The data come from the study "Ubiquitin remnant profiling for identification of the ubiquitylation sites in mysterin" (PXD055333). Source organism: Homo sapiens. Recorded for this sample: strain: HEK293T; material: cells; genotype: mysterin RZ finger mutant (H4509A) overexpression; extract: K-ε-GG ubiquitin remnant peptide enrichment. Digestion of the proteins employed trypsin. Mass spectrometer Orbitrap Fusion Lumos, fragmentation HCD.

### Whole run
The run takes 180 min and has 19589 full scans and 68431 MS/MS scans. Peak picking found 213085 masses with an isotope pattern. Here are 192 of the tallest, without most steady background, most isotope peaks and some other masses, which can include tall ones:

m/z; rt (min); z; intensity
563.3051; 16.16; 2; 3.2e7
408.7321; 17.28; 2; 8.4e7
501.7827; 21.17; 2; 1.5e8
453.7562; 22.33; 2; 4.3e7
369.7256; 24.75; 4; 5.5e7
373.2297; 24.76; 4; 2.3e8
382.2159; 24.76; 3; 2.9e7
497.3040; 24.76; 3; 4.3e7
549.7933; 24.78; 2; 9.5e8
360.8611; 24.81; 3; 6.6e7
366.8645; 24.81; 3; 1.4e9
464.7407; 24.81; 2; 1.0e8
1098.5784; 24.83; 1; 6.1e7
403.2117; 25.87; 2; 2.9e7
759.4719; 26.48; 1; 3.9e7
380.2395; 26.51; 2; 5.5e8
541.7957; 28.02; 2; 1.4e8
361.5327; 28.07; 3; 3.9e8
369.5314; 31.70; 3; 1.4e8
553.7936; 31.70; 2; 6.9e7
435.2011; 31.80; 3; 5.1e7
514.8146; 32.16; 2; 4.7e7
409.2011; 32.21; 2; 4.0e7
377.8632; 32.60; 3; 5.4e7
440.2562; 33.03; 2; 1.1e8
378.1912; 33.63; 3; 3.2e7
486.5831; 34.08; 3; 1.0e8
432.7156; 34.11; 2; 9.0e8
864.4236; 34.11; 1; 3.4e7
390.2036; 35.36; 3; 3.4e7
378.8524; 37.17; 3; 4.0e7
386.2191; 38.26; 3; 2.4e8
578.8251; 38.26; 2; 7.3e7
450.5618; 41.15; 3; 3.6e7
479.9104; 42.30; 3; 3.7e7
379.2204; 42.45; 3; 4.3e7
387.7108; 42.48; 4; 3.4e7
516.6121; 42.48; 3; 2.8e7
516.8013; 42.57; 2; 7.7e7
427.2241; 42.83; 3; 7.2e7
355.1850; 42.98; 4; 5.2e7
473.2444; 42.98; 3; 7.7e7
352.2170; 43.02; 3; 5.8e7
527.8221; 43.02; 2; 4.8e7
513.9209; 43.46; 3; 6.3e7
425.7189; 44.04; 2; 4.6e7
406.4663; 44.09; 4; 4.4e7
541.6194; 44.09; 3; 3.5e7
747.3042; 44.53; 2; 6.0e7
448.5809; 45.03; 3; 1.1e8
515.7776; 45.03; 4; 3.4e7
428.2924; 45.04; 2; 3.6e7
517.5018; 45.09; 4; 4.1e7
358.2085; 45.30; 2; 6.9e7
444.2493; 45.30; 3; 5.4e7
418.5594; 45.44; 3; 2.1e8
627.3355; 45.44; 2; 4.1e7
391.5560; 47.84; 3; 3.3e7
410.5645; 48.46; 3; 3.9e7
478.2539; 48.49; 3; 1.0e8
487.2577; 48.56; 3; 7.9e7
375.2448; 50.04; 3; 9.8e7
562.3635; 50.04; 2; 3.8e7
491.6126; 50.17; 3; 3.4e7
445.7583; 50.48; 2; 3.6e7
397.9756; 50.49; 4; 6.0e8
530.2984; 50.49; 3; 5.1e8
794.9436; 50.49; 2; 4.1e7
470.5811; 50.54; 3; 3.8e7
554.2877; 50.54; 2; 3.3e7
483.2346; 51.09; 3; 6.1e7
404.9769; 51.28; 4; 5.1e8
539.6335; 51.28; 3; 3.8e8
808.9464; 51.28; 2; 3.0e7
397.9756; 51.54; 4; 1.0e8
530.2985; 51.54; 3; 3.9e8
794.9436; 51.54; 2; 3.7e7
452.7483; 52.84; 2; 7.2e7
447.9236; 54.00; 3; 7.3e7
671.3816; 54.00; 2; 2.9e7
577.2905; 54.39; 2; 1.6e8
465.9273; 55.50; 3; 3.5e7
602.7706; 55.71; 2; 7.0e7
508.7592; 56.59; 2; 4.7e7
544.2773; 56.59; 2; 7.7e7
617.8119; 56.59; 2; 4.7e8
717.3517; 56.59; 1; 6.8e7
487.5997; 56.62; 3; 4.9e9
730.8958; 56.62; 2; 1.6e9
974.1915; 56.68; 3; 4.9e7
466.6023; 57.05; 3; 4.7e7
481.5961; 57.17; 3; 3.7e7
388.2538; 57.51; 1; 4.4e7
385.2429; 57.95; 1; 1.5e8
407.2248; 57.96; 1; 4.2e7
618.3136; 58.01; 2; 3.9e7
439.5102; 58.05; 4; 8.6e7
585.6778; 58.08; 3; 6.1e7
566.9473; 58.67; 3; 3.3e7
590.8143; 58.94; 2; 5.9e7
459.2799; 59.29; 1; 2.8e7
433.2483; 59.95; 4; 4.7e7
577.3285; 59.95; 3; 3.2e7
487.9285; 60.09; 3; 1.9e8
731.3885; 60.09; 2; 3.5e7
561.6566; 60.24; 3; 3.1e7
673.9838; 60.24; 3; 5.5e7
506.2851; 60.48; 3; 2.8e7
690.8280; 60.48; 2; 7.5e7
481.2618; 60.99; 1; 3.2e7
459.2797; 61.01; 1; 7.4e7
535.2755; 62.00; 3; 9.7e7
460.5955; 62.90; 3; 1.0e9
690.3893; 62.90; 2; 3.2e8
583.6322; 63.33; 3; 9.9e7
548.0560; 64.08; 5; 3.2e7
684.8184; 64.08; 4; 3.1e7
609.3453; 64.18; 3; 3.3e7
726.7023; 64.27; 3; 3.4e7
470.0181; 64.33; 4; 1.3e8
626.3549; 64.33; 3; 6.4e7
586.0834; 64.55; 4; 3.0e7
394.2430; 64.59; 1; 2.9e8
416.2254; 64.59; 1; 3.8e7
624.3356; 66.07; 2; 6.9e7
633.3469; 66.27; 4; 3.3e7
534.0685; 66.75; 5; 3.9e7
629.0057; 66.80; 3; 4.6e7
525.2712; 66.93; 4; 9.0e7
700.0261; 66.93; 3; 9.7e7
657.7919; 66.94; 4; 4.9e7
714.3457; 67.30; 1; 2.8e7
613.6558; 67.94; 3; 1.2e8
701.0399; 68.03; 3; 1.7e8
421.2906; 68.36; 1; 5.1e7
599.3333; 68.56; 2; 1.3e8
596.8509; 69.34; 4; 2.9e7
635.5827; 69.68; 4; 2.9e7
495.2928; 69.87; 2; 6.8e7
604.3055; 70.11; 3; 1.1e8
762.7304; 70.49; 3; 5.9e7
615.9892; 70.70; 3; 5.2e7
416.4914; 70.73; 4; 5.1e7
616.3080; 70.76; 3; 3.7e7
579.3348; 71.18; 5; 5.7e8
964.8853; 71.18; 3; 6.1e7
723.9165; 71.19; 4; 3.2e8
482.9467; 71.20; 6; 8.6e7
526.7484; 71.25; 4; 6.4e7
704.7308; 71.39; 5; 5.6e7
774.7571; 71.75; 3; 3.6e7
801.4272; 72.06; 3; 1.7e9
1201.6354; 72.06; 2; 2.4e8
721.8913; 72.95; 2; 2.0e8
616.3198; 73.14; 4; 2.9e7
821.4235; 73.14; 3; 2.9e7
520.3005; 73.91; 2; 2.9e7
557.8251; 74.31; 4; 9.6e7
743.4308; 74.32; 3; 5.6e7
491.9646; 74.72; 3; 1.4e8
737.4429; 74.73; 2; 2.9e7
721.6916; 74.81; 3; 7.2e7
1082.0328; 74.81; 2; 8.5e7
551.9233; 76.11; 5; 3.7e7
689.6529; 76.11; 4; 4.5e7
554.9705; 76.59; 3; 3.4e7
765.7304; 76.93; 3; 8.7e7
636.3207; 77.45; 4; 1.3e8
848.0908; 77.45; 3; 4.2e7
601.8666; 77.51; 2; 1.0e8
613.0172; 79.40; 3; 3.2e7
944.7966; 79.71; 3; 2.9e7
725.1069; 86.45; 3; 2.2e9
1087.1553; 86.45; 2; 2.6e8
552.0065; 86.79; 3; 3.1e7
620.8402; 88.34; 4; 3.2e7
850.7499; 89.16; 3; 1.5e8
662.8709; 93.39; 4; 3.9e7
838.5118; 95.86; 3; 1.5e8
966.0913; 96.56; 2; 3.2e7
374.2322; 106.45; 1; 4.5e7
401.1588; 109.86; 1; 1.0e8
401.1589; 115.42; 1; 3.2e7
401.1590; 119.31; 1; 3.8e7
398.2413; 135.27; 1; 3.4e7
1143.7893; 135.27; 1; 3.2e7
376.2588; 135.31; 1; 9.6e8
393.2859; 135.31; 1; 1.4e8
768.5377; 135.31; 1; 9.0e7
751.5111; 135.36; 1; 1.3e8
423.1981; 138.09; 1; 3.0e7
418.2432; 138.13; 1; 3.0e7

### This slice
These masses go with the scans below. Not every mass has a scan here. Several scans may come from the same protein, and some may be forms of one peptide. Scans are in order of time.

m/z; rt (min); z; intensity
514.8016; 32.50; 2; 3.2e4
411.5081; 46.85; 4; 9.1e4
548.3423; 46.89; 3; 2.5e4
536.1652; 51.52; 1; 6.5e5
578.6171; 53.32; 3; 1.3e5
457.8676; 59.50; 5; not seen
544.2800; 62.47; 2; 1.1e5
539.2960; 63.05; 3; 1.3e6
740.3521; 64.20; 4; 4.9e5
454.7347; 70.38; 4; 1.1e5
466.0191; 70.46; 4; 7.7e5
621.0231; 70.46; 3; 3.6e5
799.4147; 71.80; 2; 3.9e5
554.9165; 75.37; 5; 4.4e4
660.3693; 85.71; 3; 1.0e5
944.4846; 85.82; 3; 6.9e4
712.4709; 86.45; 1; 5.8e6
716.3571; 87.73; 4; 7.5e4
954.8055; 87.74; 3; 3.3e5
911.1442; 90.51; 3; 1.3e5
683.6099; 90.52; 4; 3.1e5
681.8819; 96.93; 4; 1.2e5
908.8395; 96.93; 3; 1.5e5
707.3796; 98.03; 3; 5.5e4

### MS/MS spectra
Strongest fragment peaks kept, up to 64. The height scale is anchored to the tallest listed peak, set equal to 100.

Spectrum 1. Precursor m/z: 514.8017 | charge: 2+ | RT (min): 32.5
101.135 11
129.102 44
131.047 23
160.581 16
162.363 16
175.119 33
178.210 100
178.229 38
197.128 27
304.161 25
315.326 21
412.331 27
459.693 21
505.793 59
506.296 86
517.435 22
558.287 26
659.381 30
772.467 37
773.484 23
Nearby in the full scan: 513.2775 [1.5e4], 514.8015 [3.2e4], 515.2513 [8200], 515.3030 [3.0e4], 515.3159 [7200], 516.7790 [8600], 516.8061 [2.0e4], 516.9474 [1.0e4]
Marked peaks: no ion series assigned
Peptide: no peptide assigned

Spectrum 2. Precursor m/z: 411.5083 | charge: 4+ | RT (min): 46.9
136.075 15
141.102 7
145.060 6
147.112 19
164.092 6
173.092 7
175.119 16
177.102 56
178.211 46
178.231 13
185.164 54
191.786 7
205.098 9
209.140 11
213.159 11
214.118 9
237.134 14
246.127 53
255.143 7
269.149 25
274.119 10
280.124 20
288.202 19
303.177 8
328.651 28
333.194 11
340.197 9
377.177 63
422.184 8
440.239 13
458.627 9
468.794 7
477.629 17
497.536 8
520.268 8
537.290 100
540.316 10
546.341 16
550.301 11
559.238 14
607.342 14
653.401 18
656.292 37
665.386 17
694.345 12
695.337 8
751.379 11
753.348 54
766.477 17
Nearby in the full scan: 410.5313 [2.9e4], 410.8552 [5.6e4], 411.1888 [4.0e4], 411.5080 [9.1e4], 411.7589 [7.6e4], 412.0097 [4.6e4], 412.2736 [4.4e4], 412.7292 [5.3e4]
Marked peaks: 175.119 y1; 303.177 y2; 440.239 y3; 537.290 y4; 269.149 y4(2+); 665.386 y5; 333.194 y5(2+); 546.341 y9(2+); 477.629 y11(3+); 213.159 b2; 520.268 y4-NH3; 185.164 a2; 540.316 int(PK[+114.0429]SL); 653.401 int(PK[+114.0429]SLL)
Peptide: IVPK[+114.0429]SLLLKPHQR [99%]
From: Serine/threonine-protein kinase PLK1 (PLK1, P53350)
Likely co-fragmented peptide: GFC[+57.0215]LPPHC[+57.0215]SR (3+), giving 205.098 b2; 422.184 y3; 559.238 y4; 656.292 y5; 753.348 y6

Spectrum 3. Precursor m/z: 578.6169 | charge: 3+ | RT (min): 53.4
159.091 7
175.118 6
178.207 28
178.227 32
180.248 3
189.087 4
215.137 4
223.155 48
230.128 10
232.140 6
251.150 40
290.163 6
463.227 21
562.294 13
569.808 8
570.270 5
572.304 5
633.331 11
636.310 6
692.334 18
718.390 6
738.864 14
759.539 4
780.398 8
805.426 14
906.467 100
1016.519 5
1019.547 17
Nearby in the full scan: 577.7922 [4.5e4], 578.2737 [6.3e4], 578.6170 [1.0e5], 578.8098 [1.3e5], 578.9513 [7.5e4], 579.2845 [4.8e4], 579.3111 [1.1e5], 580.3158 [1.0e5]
Marked peaks: 175.118 y1; 463.227 y5; 562.294 y6; 633.331 y7; 780.398 y8; 738.864 y13(2+); 636.310 b10(2+); 230.128 a2; 159.091 Imm-W
Peptide: WAPNENK[+114.0429]FAVGSGSR [90%]
From: Actin-related protein 2/3 complex subunit 1B (ARPC1B, O15143)

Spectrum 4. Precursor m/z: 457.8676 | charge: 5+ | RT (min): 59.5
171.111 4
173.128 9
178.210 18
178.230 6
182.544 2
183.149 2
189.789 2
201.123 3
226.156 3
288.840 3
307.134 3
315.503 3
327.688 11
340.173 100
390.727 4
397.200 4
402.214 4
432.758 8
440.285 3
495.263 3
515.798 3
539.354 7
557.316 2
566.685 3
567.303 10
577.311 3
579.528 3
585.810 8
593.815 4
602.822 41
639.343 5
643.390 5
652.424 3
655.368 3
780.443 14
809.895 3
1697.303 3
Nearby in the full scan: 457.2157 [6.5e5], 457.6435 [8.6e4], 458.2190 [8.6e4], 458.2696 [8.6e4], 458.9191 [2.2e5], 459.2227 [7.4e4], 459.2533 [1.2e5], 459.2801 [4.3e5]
Marked peaks: 557.316 y4; 327.688 y5(2+); 432.758 y7(2+); 288.840 y7(3+); 639.343 y11(2+); 226.156 b2; 440.285 b4; 539.354 b5
Peptide: KPLTVLNK[+114.0429]GLENPLPERPR [90%]
From: Serine/threonine-protein kinase PLK1 (PLK1, P53350)

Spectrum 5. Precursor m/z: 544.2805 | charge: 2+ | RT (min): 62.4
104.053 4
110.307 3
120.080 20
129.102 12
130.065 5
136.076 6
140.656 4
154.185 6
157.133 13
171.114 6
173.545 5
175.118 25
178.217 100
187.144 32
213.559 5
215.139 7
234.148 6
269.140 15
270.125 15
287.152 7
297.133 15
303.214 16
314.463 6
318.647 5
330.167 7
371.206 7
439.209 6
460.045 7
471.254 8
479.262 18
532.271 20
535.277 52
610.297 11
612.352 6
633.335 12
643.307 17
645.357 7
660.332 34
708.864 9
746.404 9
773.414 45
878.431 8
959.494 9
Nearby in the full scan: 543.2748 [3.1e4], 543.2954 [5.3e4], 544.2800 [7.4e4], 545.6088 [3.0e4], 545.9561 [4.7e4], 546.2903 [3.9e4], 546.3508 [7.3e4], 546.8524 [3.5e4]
Marked peaks: 175.118 y1; 532.271 y4; 660.332 y5; 773.414 y6; 959.494 y7; 643.307 y5-NH3; 297.133 b2-H2O; 287.152 a2; 535.277 parent-H2O(2+)
Peptide: QWLQEIDR [95%]
From: Ras-related protein Rab-1A (RAB1A, P62820) (or a close relative)

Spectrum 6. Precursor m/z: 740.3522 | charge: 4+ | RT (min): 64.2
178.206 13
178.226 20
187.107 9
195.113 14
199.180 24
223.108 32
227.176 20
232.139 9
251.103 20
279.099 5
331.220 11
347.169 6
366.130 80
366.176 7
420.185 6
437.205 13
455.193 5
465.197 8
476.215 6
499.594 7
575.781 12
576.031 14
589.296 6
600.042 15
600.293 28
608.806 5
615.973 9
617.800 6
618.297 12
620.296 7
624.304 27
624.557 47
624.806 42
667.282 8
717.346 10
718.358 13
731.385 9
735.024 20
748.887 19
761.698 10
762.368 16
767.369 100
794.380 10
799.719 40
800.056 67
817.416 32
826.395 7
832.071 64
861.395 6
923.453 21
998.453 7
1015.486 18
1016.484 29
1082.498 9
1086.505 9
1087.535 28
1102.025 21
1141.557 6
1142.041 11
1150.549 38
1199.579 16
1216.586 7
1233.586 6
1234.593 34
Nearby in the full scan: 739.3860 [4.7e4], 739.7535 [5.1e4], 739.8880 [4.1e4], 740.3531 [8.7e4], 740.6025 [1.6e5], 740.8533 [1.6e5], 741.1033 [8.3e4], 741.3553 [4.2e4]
Marked peaks: 331.220 y2; 748.887 y11(2+); 499.594 y11(3+); 817.416 y12(2+); 923.453 y14(2+); 615.973 y14(3+); 1102.025 y17(2+); 735.024 y17(3+); 1150.549 y18(2+); 767.369 y18(3+); 799.719 y19(3+); 832.071 y20(3+); 251.103 b2; 366.130 b3; 465.197 b4; 1141.557 y18-H2O(2+); 1142.041 y18-NH3(2+); 223.108 a2; 437.205 a4; 195.113 int(PP); 279.099 int(YD); 455.193 int(PPME); 800.056 y19(3+) M+1
Peptide: SYDVPPPPMEPDHPFYSNISK[+114.0429]DRR [90%]
From: Phosphoglycerate mutase 1 (PGAM1, P18669) (or a close relative)

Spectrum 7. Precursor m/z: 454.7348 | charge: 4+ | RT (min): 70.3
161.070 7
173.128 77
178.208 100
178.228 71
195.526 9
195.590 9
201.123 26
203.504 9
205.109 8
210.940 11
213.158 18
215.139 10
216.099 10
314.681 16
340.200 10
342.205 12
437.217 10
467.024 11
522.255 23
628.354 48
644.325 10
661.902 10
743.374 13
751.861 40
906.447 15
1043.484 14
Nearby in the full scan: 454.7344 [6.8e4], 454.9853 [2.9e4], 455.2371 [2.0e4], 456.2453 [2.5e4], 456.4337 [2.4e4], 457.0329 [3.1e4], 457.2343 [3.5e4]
Marked peaks: 628.354 y4; 314.681 y4(2+); 743.374 y5; 906.447 y6; 1043.484 y7; 522.255 y7(2+); 644.325 y9(2+); 751.861 y11(2+); 201.123 b2; 173.128 a2; 216.099 int(SQ)
Peptide: SLLSQMLHYDPNK[+114.0429]R [99%]
From: Cyclin-dependent kinase 2 (CDK2, P24941)

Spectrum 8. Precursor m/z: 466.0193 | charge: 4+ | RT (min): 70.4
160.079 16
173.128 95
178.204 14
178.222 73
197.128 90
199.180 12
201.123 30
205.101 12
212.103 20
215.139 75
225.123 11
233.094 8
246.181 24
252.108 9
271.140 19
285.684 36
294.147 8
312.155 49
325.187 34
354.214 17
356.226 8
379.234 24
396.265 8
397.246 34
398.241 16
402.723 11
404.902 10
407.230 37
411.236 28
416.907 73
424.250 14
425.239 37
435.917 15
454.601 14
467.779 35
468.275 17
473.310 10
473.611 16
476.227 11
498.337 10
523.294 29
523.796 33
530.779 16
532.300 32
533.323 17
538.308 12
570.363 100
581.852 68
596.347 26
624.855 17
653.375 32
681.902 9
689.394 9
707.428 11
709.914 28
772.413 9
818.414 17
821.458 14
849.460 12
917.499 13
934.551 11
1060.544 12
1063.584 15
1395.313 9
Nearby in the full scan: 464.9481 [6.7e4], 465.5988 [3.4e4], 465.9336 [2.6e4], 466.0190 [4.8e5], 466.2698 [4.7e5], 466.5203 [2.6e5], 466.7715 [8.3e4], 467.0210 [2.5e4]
Marked peaks: 246.181 y2; 473.310 y4; 570.363 y5; 285.684 y5(2+); 707.428 y6; 354.214 y6(2+); 821.458 y7; 411.236 y7(2+); 934.551 y8; 467.779 y8(2+); 1063.584 y9; 532.300 y9(2+); 653.375 y10(2+); 435.917 y10(3+); 709.914 y11(2+); 473.611 y11(3+); 402.723 y7-NH3(2+); 523.294 y9-H2O(2+); 225.123 b2-H2O; 312.155 b3-H2O; 425.239 b4-H2O; 849.460 b14-NH3(2+); 215.139 a2; 325.187 int(PNI); 523.796 y9-H2O(2+) M+1
Peptide: EISLLK[+114.0429]ELNHPNIVK [99%]
From: Cyclin-dependent kinase 2 (CDK2, P24941)

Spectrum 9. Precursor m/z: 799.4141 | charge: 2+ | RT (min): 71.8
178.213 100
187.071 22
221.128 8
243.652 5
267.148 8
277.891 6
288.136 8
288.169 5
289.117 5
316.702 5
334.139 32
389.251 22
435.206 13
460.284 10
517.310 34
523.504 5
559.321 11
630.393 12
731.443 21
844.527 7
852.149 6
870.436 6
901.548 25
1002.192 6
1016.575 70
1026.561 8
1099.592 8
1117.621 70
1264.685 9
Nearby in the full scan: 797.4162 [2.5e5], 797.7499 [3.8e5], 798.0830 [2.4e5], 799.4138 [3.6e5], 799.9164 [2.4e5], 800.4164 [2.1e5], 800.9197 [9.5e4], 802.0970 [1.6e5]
Marked peaks: 435.206 y3; 389.251 b3; 517.310 b4; 1016.575 b7
Peptide: LFKQEKK[+114.0429]M[+15.9949]QC[+57.0215]K [55%]; alternatively LFKQEK[+114.0429]KM[+15.9949]QC[+57.0215]K [25%]
Localization is not certain.
From: Interleukin-1 receptor-associated kinase 3 (IRAK3, Q9Y616), if the peptide is right

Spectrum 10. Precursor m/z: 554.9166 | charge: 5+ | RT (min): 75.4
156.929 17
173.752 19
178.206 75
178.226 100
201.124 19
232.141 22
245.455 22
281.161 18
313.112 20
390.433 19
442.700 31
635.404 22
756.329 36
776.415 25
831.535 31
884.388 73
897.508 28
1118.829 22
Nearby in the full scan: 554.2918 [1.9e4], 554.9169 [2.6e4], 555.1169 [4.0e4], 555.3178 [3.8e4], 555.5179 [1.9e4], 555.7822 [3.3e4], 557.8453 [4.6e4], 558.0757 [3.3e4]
Marked peaks: 635.404 y5; 831.535 y7; 897.508 y15(2+); 201.124 b2
Peptide: ISAK[+114.0429]AALAHPFFQDVTKPVPHLRL [60%]
From: Cyclin-dependent kinase 2 (CDK2, P24941), if the peptide is right

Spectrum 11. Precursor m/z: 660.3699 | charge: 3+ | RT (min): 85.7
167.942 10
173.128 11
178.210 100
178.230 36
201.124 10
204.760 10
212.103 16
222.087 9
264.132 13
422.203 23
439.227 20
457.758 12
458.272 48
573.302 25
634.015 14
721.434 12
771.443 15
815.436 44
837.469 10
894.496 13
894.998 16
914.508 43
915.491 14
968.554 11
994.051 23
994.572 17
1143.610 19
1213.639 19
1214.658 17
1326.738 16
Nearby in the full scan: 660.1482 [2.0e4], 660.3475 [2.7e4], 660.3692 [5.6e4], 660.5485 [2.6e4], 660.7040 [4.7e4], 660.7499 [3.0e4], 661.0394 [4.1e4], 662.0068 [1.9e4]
Marked peaks: 458.272 y4; 573.302 y5; 815.436 y6; 914.508 y7; 457.758 y7(2+); 1213.639 y10; 1326.738 y11; 212.103 b3; 439.227 b5; 837.469 b9; 422.203 b5-NH3; 894.496 b17-NH3(2+); 894.998 b17-NH3(2+) M+1
Peptide: GGPNIITLADIVK[+114.0429]DPVSR [99%]
From: Casein kinase II subunit alpha (CSNK2A1, P68400) (or a close relative)

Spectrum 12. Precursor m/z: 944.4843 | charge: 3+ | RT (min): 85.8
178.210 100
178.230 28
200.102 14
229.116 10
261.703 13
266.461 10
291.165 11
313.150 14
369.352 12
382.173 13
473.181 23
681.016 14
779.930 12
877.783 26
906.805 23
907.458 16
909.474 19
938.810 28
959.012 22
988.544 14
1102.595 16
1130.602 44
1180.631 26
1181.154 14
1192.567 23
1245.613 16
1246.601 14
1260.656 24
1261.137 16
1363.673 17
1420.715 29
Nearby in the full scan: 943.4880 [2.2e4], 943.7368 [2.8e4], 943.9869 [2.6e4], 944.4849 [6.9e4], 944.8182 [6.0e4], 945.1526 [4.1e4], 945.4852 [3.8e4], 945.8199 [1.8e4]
Marked peaks: 291.165 y3; 1102.595 y10; 1420.715 y13; 909.474 y17(2+); 959.012 y18(2+); 1130.602 y20(2+); 906.805 y24(3+); 313.150 b3; 473.181 b4; 1180.631 b10-H2O; 938.810 parent-NH3(3+)
Peptide: [+42.0106]-AAQC[+57.0215]VTK[+114.0429]VALNVSC[+57.0215]ANLLDKDIGSK [90%]
From: Copine-3 (CPNE3, O75131)

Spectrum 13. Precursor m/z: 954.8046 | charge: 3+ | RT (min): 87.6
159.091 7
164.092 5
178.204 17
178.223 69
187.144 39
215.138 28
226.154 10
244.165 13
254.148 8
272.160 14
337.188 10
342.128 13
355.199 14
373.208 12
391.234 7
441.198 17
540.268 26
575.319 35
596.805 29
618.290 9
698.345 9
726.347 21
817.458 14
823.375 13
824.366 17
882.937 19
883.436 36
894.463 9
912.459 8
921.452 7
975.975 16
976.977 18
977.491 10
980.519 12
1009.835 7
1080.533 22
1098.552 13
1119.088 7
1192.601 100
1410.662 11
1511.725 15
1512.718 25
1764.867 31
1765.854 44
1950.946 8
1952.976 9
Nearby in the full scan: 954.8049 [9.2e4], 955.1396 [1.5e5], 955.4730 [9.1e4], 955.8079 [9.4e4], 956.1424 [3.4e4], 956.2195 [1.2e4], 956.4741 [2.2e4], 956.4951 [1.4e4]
Marked peaks: 244.165 y2; 391.234 y3; 575.319 y5; 817.458 y6; 980.519 y7; 1192.601 y9; 596.805 y9(2+); 1410.662 y11; 1511.725 y12; 1764.867 y15; 882.937 y15(2+); 1950.946 y16; 975.975 y16(2+); 215.138 b2; 272.160 b3; 373.208 b4; 912.459 b9; 1098.552 b10; 226.154 y2-H2O; 254.148 b3-H2O; 355.199 b4-H2O; 894.463 b9-H2O; 1080.533 b10-H2O; 187.144 a2; 342.128 int(PDE); 441.198 int(PDEV); 540.268 int(PDEVV); 618.290 int(PDYK[+114.0429]); 726.347 int(PDEVVW); 159.091 Imm-W; 883.436 y15(2+) M+1; 1512.718 y12 M+1
Peptide: TLGTPDEVVWPGVTSMPDYK[+114.0429]PSFPK [99%]
From: Cyclin-dependent kinase 2 (CDK2, P24941)

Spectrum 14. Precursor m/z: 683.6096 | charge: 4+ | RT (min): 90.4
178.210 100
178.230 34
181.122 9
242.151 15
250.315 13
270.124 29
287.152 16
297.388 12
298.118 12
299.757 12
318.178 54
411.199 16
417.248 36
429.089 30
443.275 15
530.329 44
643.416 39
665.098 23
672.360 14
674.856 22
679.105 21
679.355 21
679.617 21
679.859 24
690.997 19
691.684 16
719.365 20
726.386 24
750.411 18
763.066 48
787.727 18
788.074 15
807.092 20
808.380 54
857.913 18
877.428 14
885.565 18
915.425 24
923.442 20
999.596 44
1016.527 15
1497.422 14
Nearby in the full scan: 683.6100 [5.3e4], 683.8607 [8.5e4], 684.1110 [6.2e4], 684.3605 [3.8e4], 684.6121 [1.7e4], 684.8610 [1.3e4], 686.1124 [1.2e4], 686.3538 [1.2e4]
Marked peaks: 318.178 y3; 417.248 y4; 530.329 y5; 643.416 y6; 885.565 y7; 443.275 y7(2+); 999.596 y8; 750.411 y13(2+); 298.118 b2-NH3; 411.199 b3-NH3; 808.380 b13-H2O(2+); 857.913 b14-H2O(2+); 915.425 b15-NH3(2+); 287.152 a2; 679.105 parent-H2O(4+); 679.355 parent-NH3(4+); 242.151 int(LQ)
Peptide: QWLQEIDRYASENVNK[+114.0429]LLVGNK [90%]
From: Ras-related protein Rab-1A (RAB1A, P62820) (or a close relative)

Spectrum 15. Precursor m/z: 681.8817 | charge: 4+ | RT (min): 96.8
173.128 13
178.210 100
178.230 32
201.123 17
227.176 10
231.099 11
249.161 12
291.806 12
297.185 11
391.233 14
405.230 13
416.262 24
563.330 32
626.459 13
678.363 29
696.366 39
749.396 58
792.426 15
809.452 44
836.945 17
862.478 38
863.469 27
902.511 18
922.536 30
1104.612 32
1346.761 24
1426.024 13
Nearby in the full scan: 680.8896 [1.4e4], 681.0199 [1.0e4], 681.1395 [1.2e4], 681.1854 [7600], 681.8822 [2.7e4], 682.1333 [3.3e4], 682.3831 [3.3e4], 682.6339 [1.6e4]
Marked peaks: 416.262 y4; 563.330 y5; 678.363 y6; 749.396 y7; 862.478 y8; 1104.612 y9; 696.366 b6; 809.452 b7; 405.230 b7(2+); 922.536 b8; 836.945 y15-NH3(2+); 792.426 b7-NH3; 201.123 a2; 227.176 int(LL); 231.099 int(TE)
Peptide: DLKPQNLLINTEGAIK[+114.0429]LADFGLAR [90%]
From: Cyclin-dependent kinase 2 (CDK2, P24941)

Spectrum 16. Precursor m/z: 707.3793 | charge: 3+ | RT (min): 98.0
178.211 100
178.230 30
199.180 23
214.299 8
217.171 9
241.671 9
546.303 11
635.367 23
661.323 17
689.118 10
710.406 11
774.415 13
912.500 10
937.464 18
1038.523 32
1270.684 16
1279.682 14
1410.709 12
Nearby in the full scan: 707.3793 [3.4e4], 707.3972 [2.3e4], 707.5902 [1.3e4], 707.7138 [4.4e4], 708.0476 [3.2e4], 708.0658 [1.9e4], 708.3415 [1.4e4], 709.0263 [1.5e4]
Marked peaks: 546.303 y3; 661.323 y4; 774.415 y5; 937.464 y6; 1038.523 y7; 1279.682 y10; 1410.709 y11; 912.500 b8; 199.180 a2
Peptide: LILC[+57.0215]PLMAAVTYIDEK[+114.0429]R [99%]
From: Serine/threonine-protein kinase PLK1 (PLK1, P53350)

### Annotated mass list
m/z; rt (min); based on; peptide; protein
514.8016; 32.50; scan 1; unassigned; -
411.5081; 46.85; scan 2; IVPK[+114.0429]SLLLKPHQR; PLK1
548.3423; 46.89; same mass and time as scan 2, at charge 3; IVPK[+114.0429]SLLLKPHQR; PLK1
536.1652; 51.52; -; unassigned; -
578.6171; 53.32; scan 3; WAPNENK[+114.0429]FAVGSGSR; ARPC1B
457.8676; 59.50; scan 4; KPLTVLNK[+114.0429]GLENPLPERPR; PLK1
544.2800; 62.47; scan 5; QWLQEIDR; RAB1A (or a close relative)
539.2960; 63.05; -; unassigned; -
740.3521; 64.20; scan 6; SYDVPPPPMEPDHPFYSNISK[+114.0429]DRR; PGAM1 (or a close relative)
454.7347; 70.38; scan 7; SLLSQMLHYDPNK[+114.0429]R; CDK2
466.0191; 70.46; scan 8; EISLLK[+114.0429]ELNHPNIVK; CDK2
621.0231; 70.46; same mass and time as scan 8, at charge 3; EISLLK[+114.0429]ELNHPNIVK; CDK2
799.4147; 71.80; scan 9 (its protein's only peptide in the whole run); LFKQEKK[+114.0429]M[+15.9949]QC[+57.0215]K (uncertain); IRAK3, if the peptide is right (rests on one peptide)
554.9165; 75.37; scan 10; ISAK[+114.0429]AALAHPFFQDVTKPVPHLRL (uncertain); CDK2, if the peptide is right
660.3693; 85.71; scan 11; GGPNIITLADIVK[+114.0429]DPVSR; CSNK2A1 (or a close relative)
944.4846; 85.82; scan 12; [+42.0106]-AAQC[+57.0215]VTK[+114.0429]VALNVSC[+57.0215]ANLLDKDIGSK; CPNE3
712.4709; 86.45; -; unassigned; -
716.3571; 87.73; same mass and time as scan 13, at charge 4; TLGTPDEVVWPGVTSMPDYK[+114.0429]PSFPK; CDK2
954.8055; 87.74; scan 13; TLGTPDEVVWPGVTSMPDYK[+114.0429]PSFPK; CDK2
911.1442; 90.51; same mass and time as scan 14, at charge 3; QWLQEIDRYASENVNK[+114.0429]LLVGNK; RAB1A (or a close relative)
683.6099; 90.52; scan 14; QWLQEIDRYASENVNK[+114.0429]LLVGNK; RAB1A (or a close relative)
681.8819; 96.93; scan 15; DLKPQNLLINTEGAIK[+114.0429]LADFGLAR; CDK2
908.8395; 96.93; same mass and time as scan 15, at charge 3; DLKPQNLLINTEGAIK[+114.0429]LADFGLAR; CDK2
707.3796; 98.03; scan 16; LILC[+57.0215]PLMAAVTYIDEK[+114.0429]R; PLK1

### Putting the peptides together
- Scans 2, 4 and 16: 3 peptides of Serine/threonine-protein kinase PLK1 (PLK1, P53350). These scans cover residues 83-95, 338-356 and 541-557 of its 603 residues.
- Scans 5 and 14: 2 peptides of Ras-related protein Rab-1A (RAB1A, P62820). These scans cover residues 104-125 of its 205 residues. Each could also come from a close relative.
- Scans 7, 8, 13 and 15: 4 peptides of Cyclin-dependent kinase 2 (CDK2, P24941). These scans cover residues 51-65, 127-150, 218-242 and 261-274 of its 298 residues. Scan 10 may belong here too.